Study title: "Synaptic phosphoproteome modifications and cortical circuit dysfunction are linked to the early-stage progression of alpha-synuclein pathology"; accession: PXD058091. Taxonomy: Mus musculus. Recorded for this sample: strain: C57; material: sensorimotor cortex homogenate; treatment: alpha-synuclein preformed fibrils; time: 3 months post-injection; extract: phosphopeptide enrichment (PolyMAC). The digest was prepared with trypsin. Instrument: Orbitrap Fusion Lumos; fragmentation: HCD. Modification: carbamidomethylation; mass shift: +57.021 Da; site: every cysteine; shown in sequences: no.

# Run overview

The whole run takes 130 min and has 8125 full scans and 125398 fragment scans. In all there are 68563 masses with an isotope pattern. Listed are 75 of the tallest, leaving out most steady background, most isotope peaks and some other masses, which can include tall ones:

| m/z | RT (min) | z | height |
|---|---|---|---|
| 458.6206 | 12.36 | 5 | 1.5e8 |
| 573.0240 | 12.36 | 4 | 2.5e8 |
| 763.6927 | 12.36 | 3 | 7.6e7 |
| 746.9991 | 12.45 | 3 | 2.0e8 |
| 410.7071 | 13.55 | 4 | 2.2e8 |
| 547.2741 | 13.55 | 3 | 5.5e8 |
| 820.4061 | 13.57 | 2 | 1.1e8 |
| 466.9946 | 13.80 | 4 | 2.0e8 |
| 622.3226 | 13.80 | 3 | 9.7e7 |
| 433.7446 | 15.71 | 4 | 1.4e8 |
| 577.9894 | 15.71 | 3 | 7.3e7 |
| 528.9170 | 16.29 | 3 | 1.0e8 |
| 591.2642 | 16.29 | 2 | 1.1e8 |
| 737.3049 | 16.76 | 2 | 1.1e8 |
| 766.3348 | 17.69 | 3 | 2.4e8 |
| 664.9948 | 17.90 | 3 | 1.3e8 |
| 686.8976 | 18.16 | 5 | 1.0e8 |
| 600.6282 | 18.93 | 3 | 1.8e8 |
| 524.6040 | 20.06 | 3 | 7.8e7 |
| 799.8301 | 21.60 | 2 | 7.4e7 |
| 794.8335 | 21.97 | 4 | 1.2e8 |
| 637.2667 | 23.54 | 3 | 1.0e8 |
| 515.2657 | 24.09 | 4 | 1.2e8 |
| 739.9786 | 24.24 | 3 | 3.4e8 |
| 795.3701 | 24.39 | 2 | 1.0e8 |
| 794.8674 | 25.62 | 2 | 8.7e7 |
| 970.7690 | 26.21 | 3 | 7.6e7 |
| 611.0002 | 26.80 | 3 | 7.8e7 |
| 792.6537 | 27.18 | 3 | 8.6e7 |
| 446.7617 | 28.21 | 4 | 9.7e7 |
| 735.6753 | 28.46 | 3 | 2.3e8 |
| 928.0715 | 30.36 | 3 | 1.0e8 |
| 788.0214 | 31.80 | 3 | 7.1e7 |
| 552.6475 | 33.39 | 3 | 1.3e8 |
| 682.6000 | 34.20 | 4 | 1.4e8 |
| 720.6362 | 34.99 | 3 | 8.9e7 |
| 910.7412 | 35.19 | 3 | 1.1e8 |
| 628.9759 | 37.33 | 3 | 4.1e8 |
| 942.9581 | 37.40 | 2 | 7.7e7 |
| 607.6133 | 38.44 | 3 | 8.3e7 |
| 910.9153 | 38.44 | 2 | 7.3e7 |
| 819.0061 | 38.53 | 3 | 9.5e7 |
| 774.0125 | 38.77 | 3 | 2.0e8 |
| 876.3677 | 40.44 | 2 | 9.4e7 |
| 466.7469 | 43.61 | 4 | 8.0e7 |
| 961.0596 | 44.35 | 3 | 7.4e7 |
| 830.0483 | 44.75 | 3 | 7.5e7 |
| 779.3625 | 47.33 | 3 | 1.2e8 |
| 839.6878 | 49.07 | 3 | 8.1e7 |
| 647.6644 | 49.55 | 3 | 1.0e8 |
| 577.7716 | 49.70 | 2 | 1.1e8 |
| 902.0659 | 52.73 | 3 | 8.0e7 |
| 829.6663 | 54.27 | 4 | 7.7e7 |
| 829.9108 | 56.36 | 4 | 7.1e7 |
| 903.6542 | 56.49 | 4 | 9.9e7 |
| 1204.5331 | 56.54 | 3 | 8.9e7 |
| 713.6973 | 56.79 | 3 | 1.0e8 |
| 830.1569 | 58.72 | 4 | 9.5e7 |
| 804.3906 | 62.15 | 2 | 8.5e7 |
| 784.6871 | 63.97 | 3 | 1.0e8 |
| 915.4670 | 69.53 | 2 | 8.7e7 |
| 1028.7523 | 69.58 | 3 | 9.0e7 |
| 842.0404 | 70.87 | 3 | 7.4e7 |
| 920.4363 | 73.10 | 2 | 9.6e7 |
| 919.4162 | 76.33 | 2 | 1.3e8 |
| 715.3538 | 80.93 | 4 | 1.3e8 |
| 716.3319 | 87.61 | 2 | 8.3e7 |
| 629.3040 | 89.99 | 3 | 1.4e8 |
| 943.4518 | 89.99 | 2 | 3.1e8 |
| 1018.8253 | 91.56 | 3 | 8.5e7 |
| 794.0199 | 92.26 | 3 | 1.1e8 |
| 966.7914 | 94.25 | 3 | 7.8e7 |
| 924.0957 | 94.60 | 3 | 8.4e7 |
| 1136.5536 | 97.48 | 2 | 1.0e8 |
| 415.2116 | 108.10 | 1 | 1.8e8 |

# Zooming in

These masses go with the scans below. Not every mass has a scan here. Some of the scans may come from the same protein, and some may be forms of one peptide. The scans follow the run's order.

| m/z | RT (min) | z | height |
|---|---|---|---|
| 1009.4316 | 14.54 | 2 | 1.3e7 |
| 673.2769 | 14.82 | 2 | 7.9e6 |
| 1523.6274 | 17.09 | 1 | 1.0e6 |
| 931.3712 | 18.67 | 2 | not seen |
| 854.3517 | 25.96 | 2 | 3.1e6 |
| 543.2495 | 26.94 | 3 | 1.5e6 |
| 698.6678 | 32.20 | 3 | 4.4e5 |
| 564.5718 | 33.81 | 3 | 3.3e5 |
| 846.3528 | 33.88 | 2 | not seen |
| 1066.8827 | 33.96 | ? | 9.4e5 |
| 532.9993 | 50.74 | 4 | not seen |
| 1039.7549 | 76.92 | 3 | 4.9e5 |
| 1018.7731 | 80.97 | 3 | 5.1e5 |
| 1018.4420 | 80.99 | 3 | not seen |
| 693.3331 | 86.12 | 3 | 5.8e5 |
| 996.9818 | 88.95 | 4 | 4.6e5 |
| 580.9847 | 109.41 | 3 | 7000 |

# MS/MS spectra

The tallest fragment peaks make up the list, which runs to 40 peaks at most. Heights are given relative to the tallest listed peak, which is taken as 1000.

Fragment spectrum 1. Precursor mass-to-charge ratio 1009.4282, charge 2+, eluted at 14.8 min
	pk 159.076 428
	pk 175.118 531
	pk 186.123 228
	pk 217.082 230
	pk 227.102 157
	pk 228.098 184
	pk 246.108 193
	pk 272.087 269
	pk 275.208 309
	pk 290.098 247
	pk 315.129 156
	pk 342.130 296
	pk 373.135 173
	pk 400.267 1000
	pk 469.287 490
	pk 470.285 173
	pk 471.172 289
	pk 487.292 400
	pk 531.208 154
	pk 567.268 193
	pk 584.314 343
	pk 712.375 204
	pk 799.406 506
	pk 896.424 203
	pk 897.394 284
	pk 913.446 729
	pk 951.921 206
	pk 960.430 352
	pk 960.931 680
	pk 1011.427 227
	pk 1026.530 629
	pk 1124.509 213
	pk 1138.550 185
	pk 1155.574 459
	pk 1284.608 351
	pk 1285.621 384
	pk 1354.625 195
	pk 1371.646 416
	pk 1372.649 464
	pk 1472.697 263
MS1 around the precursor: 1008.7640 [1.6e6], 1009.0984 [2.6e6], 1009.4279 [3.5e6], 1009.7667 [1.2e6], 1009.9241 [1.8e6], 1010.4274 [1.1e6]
Best candidate: SASSDTSEELNSQDS(ph)PKR
Match confidence: 90%
Other contenders: none close
Fragment ions: 159.076 -> b2 | 175.118 -> y1 | 217.082 -> int DT | 228.098 -> b3-H2O | 246.108 -> b3 | 272.087 -> int SSD-H2O | 290.098 -> int SSD | 315.129 -> b4-H2O | 400.267 -> y3 | 469.287 -> y4-H3PO4 | 531.208 -> b6-H2O | 567.268 -> y4 | 584.314 -> y5-H3PO4 | 712.375 -> y6-H3PO4 | 799.406 -> y7-H3PO4 | 913.446 -> y8-H3PO4 | 960.430 -> precursor-H3PO4 2+ | 960.931 -> precursor-H3PO4 2+ 13C | 1011.427 -> y8 | 1026.530 -> y9-H3PO4 | 1124.509 -> y9 | 1155.574 -> y10-H3PO4 | 1284.608 -> y11-H3PO4 | 1285.621 -> y11-H3PO4 13C | 1371.646 -> y12-H3PO4 | 1372.649 -> y12-H3PO4 13C | 1472.697 -> y13-H3PO4

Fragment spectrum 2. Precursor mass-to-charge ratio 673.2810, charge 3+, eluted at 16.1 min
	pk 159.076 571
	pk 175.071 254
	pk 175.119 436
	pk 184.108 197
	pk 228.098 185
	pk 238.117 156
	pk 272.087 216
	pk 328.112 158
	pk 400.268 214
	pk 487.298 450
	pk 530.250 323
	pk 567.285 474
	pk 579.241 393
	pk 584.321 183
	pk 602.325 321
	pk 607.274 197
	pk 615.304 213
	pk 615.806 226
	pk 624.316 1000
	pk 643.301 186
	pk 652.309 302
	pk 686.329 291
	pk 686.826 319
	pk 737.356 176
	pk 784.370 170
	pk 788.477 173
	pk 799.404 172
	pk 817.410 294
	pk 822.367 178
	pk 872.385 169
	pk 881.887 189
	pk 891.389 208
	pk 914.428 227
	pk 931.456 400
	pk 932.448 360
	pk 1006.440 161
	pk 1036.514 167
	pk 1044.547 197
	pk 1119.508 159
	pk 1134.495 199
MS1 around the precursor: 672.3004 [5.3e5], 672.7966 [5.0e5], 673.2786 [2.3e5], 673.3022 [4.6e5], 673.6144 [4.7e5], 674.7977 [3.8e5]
The same neutral mass as scan 1, at another charge. A modification may sit on another residue here, which would move the fragments between the two sites. The peaks in common include that scan's b2, y1 and y3.
Best candidate: SASSDTS(ph)EELNSQDSPKR
Match confidence: 85%
Other contenders: SAS(ph)SDTSEELNSQDSPKR (confidence 5%)
Localization is not certain.
Fragment ions, taking the likeliest candidate: 159.076 -> b2 | 175.119 -> y1 | 228.098 -> b3-H2O | 400.268 -> y3 | 487.298 -> y4 | 602.325 -> y5 | 643.301 -> y11-NH3 2+ | 686.329 -> y12-H3PO4 2+ | 686.826 -> y12-H3PO4 2+ 13C | 799.404 -> y7-H2O | 817.410 -> y7 | 914.428 -> y8-NH3 | 931.456 -> y8 | 1044.547 -> y9

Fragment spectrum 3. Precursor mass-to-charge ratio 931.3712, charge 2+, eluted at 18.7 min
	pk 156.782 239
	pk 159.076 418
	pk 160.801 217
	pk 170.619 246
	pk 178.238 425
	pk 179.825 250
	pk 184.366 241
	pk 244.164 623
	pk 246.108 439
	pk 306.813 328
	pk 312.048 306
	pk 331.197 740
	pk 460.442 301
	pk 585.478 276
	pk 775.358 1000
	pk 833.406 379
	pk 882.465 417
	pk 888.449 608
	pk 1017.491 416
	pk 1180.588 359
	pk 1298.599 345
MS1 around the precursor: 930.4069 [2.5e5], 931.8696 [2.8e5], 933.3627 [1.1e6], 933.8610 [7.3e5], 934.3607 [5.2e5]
Compared with scan 2, the neutral mass is about 156.09 Da lighter. Shared peaks include that scan's b2. Shifted by that mass: that scan's y4 to 331.197 (y3 here), y8 to 775.358 (y7 here), y9 to 888.449 (y8 here).
Best candidate: SASSDT(ph)SEELNSQDSPK
Match confidence: 55%
Other contenders: SASSDTS(ph)EELNSQDSPK (confidence 25%); SASS(ph)DTSEELNSQDSPK (confidence 10%)
Localization is not certain.
Fragment ions, taking the likeliest candidate: 159.076 -> b2 | 244.164 -> y2 | 246.108 -> b3 | 331.197 -> y3 | 775.358 -> y7 | 888.449 -> y8 | 1017.491 -> y9

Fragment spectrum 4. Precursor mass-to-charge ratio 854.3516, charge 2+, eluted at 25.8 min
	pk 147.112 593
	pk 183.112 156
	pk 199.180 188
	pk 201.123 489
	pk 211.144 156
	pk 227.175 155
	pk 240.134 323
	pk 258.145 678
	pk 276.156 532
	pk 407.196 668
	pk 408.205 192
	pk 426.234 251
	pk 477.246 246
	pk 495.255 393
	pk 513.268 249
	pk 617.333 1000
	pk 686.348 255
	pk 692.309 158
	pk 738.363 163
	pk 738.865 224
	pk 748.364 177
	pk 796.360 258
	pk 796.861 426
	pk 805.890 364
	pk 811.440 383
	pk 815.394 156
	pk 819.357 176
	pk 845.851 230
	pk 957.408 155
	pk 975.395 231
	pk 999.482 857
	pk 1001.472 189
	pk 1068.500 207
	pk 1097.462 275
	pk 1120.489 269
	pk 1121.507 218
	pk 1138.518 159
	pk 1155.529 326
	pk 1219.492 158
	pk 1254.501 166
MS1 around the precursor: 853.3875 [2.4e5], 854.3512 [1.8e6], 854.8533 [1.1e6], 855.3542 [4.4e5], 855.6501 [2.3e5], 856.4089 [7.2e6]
Best candidate: EVKS(ph)SPSES(ph)PLMEK
Match confidence: 70%
Other contenders: EVKSS(ph)PSES(ph)PLMEK (confidence 25%)
Localization is not certain.
Fragment ions, taking the likeliest candidate: 147.112 -> y1 | 201.123 -> a2 | 211.144 -> int PL | 258.145 -> y2-H2O | 276.156 -> y2 | 407.196 -> y3 | 408.205 -> y7-H3PO4 2+ | 426.234 -> b4-H3PO4 | 513.268 -> b5-H3PO4 | 617.333 -> y5 | 686.348 -> y6-H3PO4 | 815.394 -> y7-H3PO4 | 999.482 -> y9-H3PO4 | 1097.462 -> y9

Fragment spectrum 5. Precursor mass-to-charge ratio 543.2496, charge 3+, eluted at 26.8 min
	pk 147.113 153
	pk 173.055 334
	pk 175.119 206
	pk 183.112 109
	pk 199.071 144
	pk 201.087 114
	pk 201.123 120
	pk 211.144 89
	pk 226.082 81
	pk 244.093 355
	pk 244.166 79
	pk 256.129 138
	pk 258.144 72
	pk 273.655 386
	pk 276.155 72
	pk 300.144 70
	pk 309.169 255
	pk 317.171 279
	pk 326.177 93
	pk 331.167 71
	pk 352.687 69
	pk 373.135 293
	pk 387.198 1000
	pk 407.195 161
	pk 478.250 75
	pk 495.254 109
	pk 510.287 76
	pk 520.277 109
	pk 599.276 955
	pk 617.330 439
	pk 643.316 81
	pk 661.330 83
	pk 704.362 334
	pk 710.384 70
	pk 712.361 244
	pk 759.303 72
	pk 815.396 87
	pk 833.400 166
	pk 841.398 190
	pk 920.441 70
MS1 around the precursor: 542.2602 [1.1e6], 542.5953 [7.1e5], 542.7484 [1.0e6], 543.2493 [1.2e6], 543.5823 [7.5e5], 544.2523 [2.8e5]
Best candidate: EVKSS(ph)PSESPLMEK
Match confidence: 70%
Other contenders: EVKS(ph)SPSESPLMEK (confidence 25%)
Localization is not certain.
Fragment ions, taking the likeliest candidate: 147.113 -> y1 | 201.123 -> a2 | 258.144 -> y2-H2O | 276.155 -> y2 | 309.169 -> y5 2+ | 352.687 -> y6 2+ | 407.195 -> y3 | 520.277 -> y4 | 617.330 -> y5 | 704.362 -> y6 | 815.396 -> y7-H2O | 833.400 -> y7 | 920.441 -> y8
Likely co-fragmented peptide: DGAELPDPDR (2+), giving 173.055 -> b2 | 175.119 -> y1 | 244.093 -> b3 | 373.135 -> b4 | 387.198 -> y3 | 599.276 -> y5 | 712.361 -> y6 | 841.398 -> y7

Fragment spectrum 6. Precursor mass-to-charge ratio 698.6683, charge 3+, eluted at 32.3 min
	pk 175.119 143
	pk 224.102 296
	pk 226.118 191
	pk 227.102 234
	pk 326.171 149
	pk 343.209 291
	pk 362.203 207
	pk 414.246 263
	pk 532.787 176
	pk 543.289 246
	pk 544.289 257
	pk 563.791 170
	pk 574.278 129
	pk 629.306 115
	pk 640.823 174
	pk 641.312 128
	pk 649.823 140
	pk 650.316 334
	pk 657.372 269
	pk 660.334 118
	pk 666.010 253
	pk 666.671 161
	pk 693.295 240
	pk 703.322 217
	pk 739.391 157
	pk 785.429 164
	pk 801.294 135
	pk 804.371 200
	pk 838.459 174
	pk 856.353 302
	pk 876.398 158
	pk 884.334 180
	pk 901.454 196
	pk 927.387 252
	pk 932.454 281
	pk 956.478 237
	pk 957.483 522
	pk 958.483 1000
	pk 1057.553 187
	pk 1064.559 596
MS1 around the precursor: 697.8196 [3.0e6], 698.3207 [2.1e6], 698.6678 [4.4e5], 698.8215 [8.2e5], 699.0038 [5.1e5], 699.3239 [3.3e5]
Best candidate: RAS(ph)YNETKPEVTYISQK
Match confidence: 90%
Other contenders: none close
Fragment ions: 326.171 -> int PEV | 362.203 -> y3 | 532.787 -> y9 2+ | 574.278 -> b5-H3PO4 | 629.306 -> b11-H3PO4 2+ | 666.010 -> precursor-H3PO4 3+ | 703.322 -> b6-H3PO4 | 739.391 -> y6 | 801.294 -> b6 | 804.371 -> b7-H3PO4 | 838.459 -> y7 | 884.334 -> b7-H2O | 932.454 -> b8-H3PO4 | 1064.559 -> y9

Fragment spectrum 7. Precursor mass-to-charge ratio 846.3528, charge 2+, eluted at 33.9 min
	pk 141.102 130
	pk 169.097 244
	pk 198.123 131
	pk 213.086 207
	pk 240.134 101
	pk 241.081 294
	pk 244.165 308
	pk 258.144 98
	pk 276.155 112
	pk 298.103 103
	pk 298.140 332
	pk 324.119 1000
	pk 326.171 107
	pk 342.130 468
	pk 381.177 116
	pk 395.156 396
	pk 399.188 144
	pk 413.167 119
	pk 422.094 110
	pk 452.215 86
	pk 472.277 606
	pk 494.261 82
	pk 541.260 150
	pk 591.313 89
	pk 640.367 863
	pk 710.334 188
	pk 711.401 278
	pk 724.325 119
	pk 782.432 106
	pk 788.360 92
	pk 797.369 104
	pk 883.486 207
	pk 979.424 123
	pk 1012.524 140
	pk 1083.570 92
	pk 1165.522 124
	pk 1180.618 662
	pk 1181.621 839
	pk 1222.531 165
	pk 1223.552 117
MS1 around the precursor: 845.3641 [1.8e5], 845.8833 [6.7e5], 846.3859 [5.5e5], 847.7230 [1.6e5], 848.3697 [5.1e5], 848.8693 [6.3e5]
Best candidate: SSS(ph)KGSVEEMMSQPK
Match confidence: 45%
Other contenders: S(ph)SSKGSVEEMMSQPK (confidence 40%)
Localization is not certain.
Fragment ions, taking the likeliest candidate: 244.165 -> y2 | 710.334 -> y13-H3PO4 2+ | 724.325 -> b14-H3PO4 2+ | 797.369 -> precursor-H3PO4 2+ | 979.424 -> y8 | 1165.522 -> y10 | 1222.531 -> y11

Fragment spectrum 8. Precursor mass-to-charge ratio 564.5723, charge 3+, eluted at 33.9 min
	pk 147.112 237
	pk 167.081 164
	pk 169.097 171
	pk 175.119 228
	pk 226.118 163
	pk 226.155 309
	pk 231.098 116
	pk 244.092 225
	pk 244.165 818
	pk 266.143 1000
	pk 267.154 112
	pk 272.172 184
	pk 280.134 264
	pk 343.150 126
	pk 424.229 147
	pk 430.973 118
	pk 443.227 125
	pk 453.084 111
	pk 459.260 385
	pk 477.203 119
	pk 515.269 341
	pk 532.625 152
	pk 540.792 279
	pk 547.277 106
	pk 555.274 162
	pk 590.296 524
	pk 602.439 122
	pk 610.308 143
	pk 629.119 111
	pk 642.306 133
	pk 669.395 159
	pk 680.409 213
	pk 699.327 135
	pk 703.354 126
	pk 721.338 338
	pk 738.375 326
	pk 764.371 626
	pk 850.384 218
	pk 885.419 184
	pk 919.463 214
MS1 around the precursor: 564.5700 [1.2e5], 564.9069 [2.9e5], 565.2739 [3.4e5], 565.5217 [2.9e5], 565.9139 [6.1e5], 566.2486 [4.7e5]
Best candidate: S(ph)SSKGSVEEMMSQPK
Match confidence: 30%
Other contenders: SS(ph)SKGSVEEMMSQPK (confidence 30%); SSS(ph)KGSVEEMMSQPK (confidence 20%); SSSKGS(ph)VEEMMSQPK (confidence 15%)
Localization is not certain.
Fragment ions, taking the likeliest candidate: 147.112 -> y1 | 226.155 -> y2-H2O | 244.092 -> b3-H3PO4 | 244.165 -> y2 | 459.260 -> y4 | 590.296 -> y5 | 721.338 -> y6 | 850.384 -> y7

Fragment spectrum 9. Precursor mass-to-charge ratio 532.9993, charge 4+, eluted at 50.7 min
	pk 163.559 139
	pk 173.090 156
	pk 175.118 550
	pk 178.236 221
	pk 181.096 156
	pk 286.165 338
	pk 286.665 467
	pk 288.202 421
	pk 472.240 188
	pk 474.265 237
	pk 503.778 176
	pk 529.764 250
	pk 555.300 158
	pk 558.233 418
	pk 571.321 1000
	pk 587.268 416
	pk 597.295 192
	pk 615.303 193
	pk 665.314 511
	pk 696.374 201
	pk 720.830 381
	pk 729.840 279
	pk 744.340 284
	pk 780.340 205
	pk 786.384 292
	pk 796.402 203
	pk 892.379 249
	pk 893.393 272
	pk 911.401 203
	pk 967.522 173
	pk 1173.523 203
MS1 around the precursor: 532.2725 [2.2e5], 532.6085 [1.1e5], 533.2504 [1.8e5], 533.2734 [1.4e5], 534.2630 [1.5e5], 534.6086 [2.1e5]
Best candidate: QGGSPMIEGVDDAKEMAHTR
Match confidence: 90%
Other contenders: none close
Fragment ions: 175.118 -> y1 | 472.240 -> y8 2+ | 529.764 -> y9 2+ | 558.233 -> b6 | 587.268 -> y10 2+ | 597.295 -> y5-H2O | 615.303 -> y5 | 665.314 -> y12 2+ | 720.830 -> y13-H2O 2+ | 729.840 -> y13 2+ | 744.340 -> y6 | 786.384 -> y14 2+ | 1173.523 -> y10

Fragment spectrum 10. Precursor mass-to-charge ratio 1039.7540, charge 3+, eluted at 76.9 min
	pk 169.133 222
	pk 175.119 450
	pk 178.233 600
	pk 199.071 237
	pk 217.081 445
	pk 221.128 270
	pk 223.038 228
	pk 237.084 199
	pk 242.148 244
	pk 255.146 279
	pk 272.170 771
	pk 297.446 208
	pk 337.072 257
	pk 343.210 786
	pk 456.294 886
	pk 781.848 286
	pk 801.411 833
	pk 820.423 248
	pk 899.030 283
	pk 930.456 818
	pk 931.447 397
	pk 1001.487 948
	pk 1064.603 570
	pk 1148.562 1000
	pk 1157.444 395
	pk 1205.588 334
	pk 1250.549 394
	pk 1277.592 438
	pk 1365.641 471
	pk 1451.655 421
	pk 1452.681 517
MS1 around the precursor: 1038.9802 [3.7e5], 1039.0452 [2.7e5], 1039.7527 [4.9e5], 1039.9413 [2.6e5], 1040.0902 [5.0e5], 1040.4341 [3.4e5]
Best candidate: TDSTHS(ph)SNESEYTFSSEFAETEDIAPR
Match confidence: 25%
Other contenders: TDSTHSS(ph)NESEYTFSSEFAETEDIAPR (confidence 20%); TDS(ph)THSSNESEYTFSSEFAETEDIAPR (confidence 15%); TDSTHSSNES(ph)EYTFSSEFAETEDIAPR (confidence 10%)
Localization is not certain.
Fragment ions, taking the likeliest candidate: 175.119 -> y1 | 199.071 -> b2-H2O | 217.081 -> b2 | 255.146 -> y2-NH3 | 272.170 -> y2 | 343.210 -> y3 | 456.294 -> y4 | 801.411 -> y7 | 930.456 -> y8 | 1001.487 -> y9 | 1148.562 -> y10 | 1157.444 -> b11-H3PO4 | 1277.592 -> y11 | 1451.655 -> y13

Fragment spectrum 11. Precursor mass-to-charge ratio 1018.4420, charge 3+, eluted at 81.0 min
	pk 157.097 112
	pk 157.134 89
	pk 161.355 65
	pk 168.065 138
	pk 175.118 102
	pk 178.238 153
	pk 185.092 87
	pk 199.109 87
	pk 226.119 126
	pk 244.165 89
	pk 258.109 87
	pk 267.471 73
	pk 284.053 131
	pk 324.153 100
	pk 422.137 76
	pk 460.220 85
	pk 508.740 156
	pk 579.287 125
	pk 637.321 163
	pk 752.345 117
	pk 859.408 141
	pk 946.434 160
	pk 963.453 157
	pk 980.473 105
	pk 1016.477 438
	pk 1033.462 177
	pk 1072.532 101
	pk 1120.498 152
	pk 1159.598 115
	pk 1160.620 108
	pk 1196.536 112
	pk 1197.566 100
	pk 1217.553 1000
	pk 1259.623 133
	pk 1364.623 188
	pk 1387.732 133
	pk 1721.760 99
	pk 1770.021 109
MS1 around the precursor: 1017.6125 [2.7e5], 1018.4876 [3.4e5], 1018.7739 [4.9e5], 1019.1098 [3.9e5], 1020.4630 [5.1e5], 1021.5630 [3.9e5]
Best candidate: AIGSGESET(ph)PPSTPTSQEPSSSGGFEFFR
Match confidence: 25%
Other contenders: AIGSGESETPPST(ph)PTSQEPSSSGGFEFFR (confidence 20%); AIGS(ph)GESETPPSTPTSQEPSSSGGFEFFR (confidence 10%); AIGSGES(ph)ETPPSTPTSQEPSSSGGFEFFR (confidence 10%)
Localization is not certain.
Fragment ions, taking the likeliest candidate: 157.134 -> a2 | 175.118 -> y1 | 859.408 -> y7 | 946.434 -> y8 | 1033.462 -> y9 | 1120.498 -> y10 | 1196.536 -> b13-H3PO4 | 1217.553 -> y11

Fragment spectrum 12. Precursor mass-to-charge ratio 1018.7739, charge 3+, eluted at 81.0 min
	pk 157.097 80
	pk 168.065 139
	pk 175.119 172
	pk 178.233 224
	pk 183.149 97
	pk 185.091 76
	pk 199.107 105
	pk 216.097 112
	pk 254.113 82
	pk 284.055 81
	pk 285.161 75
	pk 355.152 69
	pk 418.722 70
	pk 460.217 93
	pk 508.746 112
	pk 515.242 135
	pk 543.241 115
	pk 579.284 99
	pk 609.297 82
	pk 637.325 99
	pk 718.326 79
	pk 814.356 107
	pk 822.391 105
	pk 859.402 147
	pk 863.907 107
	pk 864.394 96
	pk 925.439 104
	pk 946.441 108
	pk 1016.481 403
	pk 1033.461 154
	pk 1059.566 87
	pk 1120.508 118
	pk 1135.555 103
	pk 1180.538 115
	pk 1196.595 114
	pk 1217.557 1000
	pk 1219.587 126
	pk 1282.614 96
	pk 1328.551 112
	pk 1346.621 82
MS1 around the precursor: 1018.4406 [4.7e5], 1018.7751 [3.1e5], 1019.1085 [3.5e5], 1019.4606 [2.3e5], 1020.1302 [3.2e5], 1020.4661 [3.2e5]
Best candidate: AIGSGESET(ph)PPSTPTSQEPSSSGGFEFFR picked at isotope +1
Match confidence: 35%
Other contenders: AIGSGESETPPST(ph)PTSQEPSSSGGFEFFR picked at isotope +1 (confidence 25%); AIGSGESETPPS(ph)TPTSQEPSSSGGFEFFR picked at isotope +1 (confidence 10%); AIGSGESETPPSTPTS(ph)QEPSSSGGFEFFR picked at isotope +1 (confidence 10%)
Localization is not certain.
Fragment ions, taking the likeliest candidate: 175.119 -> y1 | 515.242 -> b6 | 543.241 -> int PTSQE | 814.356 -> b9-H3PO4 | 859.402 -> y7 | 946.441 -> y8 | 1033.461 -> y9 | 1120.508 -> y10 | 1217.557 -> y11 | 1346.621 -> y12

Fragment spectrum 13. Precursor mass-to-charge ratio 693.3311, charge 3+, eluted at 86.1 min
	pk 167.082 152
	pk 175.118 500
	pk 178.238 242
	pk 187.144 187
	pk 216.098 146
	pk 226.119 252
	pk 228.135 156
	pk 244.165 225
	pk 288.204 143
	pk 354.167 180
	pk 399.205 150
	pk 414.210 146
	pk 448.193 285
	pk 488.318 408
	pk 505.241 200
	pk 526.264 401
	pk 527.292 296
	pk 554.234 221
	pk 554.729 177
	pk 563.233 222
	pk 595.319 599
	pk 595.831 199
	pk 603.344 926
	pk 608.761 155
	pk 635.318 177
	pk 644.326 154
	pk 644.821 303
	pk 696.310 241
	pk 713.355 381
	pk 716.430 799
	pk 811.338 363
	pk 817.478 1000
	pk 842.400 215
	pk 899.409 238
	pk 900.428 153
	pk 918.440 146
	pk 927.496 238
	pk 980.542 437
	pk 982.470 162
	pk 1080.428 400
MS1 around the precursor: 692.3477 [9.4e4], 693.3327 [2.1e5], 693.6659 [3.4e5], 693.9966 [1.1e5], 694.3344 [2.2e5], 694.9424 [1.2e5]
Best candidate: RTSS(ph)IADEGTYTLDSILR
Match confidence: 45%
Other contenders: RTS(ph)SIADEGTYTLDSILR (confidence 35%); RT(ph)SSIADEGTYTLDSILR (confidence 20%)
Localization is not certain.
Fragment ions, taking the likeliest candidate: 175.118 -> y1 | 288.204 -> y2 | 414.210 -> b4-H3PO4 | 488.318 -> y4 | 527.292 -> b5-H3PO4 | 603.344 -> y5 | 696.310 -> b6 | 713.355 -> b7-H3PO4 | 716.430 -> y6 | 811.338 -> b7 | 817.478 -> y7 | 842.400 -> b8-H3PO4 | 899.409 -> b9-H3PO4 | 980.542 -> y8 | 1080.428 -> b10-H2O

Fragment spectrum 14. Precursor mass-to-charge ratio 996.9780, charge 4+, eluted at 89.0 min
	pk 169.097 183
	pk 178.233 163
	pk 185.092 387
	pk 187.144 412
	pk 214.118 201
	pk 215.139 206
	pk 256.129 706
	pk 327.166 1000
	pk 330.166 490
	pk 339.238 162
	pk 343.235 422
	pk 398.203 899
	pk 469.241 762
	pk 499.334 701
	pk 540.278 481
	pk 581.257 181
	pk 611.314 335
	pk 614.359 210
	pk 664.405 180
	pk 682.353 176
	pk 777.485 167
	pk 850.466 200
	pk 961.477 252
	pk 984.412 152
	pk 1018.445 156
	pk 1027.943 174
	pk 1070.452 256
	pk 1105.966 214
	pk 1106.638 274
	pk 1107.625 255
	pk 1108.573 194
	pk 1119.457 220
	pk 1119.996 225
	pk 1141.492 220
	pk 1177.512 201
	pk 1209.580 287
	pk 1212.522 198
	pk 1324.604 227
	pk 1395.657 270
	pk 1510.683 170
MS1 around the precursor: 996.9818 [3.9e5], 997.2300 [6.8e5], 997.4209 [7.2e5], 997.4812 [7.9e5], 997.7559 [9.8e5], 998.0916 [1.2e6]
Best candidate: TLDLPLKPEVLASDGVALESEDEEDS(ph)ATEHQELPVK picked at isotope +1
Match confidence: 20%
Other contenders: TLDLPLKPEVLASDGVALES(ph)EDEEDSATEHQELPVK picked at isotope +1 (confidence 15%); TLDLPLKPEVLAS(ph)DGVALESEDEEDSATEHQELPVK picked at isotope +1 (confidence 15%); TLDLPLKPEVLASDGVALESEDEEDSAT(ph)EHQELPVK picked at isotope +1 (confidence 10%)
Localization is not certain.
Fragment ions, taking the likeliest candidate: 187.144 -> a2 | 215.139 -> b2 | 330.166 -> b3 | 343.235 -> y3 | 850.466 -> y7 | 1106.638 -> b10

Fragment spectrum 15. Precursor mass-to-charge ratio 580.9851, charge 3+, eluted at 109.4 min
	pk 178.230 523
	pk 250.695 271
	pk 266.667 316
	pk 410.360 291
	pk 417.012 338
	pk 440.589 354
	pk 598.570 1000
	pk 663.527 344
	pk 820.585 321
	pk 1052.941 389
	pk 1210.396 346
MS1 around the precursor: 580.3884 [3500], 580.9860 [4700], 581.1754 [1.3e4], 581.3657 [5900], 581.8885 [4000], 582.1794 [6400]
Best candidate: unassigned

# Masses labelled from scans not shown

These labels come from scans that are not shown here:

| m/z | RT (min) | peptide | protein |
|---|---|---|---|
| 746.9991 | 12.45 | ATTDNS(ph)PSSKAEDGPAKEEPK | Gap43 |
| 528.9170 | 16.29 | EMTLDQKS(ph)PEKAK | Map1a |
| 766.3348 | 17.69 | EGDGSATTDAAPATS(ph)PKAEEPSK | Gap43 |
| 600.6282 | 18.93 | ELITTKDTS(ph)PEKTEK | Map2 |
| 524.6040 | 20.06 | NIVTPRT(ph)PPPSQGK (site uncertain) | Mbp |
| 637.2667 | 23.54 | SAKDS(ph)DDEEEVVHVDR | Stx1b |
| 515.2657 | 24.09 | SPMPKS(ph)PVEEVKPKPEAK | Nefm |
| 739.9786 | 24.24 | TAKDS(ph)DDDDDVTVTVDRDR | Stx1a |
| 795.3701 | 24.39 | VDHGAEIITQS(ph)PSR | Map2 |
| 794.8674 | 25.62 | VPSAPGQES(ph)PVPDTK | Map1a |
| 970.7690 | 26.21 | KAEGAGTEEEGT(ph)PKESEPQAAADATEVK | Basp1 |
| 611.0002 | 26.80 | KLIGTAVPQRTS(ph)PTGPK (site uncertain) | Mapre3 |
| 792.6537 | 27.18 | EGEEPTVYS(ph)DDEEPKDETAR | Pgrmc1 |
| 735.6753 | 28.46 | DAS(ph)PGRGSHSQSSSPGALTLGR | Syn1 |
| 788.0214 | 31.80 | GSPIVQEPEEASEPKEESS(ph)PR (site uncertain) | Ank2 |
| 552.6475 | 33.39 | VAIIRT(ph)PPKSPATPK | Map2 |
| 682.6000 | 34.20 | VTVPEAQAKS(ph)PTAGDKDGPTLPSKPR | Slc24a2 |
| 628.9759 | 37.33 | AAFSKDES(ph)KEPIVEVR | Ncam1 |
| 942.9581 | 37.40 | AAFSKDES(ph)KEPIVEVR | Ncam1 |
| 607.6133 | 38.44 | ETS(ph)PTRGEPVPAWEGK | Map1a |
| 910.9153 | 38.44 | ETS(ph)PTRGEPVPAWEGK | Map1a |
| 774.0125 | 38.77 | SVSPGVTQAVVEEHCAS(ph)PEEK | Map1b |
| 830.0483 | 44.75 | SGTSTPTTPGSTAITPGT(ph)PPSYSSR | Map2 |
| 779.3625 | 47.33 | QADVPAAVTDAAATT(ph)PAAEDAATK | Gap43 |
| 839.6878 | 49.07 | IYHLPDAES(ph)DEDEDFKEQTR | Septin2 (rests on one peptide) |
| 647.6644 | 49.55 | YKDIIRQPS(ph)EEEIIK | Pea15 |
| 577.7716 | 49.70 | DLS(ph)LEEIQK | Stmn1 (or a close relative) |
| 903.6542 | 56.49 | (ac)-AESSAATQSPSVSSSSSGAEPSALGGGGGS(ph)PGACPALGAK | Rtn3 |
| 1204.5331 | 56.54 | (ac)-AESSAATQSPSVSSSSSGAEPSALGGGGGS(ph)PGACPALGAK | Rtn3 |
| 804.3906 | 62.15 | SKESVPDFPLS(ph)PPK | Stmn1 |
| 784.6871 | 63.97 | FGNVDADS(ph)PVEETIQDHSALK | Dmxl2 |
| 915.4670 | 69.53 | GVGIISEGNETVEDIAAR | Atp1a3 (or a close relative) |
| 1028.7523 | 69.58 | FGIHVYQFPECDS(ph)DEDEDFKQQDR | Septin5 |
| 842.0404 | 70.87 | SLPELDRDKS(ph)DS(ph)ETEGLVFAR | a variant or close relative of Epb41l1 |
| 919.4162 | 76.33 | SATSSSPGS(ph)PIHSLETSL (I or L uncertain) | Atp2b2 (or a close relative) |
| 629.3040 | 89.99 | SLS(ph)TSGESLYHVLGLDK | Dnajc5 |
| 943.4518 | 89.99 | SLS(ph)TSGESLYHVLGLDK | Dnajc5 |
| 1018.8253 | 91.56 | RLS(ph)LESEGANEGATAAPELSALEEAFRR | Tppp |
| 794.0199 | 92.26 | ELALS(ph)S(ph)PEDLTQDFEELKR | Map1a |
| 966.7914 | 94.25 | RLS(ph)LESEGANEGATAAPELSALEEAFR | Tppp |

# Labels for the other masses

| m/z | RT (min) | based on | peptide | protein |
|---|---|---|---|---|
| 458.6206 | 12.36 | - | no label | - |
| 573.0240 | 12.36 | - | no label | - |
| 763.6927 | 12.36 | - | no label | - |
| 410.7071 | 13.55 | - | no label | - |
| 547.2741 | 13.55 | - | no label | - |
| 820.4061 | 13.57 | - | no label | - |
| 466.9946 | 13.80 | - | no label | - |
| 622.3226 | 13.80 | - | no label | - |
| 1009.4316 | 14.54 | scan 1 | SASSDTSEELNSQDS(ph)PKR | Nherf1 |
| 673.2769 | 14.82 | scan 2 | SASSDTS(ph)EELNSQDSPKR (site uncertain) | Nherf1 |
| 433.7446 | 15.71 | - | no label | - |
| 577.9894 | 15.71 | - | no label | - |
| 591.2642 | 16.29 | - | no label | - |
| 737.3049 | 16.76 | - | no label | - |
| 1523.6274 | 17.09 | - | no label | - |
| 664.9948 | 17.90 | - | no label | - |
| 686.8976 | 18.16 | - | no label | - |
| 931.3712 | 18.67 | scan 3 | SASSDT(ph)SEELNSQDSPK (site uncertain) | Nherf1 |
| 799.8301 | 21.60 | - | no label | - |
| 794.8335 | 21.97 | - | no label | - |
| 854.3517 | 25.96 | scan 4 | EVKS(ph)SPSES(ph)PLMEK (site uncertain) | Slc20a1 |
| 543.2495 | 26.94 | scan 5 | EVKSS(ph)PSESPLMEK (site uncertain) | Slc20a1 |
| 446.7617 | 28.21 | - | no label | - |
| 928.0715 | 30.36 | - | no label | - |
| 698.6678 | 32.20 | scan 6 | RAS(ph)YNETKPEVTYISQK | Tex2 |
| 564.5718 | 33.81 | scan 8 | S(ph)SSKGSVEEMMSQPK (site uncertain) | Tex2 |
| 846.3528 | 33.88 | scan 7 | SSS(ph)KGSVEEMMSQPK (site uncertain) | Tex2 |
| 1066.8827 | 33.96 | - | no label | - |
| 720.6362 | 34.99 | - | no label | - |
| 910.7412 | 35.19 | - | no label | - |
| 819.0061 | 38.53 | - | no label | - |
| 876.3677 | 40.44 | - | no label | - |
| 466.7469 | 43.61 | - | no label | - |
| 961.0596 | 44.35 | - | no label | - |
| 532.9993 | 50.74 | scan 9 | QGGSPMIEGVDDAKEMAHTR | Myo5a |
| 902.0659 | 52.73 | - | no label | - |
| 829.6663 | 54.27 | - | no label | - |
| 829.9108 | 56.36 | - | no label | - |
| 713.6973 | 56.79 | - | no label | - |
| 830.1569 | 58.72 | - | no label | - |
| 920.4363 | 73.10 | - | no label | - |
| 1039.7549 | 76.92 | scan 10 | TDSTHS(ph)SNESEYTFSSEFAETEDIAPR (only a guess) | Myo5a, if the peptide is right |
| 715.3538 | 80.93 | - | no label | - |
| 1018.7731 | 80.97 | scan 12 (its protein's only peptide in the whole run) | AIGSGESET(ph)PPSTPTSQEPSSSGGFEFFR picked at isotope +1 (only a guess) | Ric1, if the peptide is right (rests on one peptide) |
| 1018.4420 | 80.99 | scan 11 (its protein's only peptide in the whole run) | AIGSGESET(ph)PPSTPTSQEPSSSGGFEFFR (only a guess) | Ric1, if the peptide is right (rests on one peptide) |
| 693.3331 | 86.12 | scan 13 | RTSS(ph)IADEGTYTLDSILR (site uncertain) | Myo5a |
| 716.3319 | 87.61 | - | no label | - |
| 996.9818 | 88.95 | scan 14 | TLDLPLKPEVLASDGVALESEDEEDS(ph)ATEHQELPVK picked at isotope +1 (only a guess) | Tex2, if the peptide is right |
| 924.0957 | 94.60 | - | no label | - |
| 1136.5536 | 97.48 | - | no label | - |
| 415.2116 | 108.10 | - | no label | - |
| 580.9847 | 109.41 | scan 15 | no label | - |

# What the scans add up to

- Scans 1, 2 and 3: 2 peptides of Na(+)/H(+) exchange regulatory cofactor NHE-RF1 (Nherf1, P70441). These scans cover residues 283-300 of its 355 residues.
- Scans 6, 7 and 8: 2 peptides of Testis-expressed protein 2 (Tex2, Q6ZPJ0). These scans cover residues 589-605 and 747-761 of its 1128 residues. Scan 14 may belong here too.
- Scans 9 and 13: 2 peptides of Unconventional myosin-Va (Myo5a, Q99104). These scans cover residues 290-309 and 1647-1664 of its 1853 residues. Scan 10 may belong here too.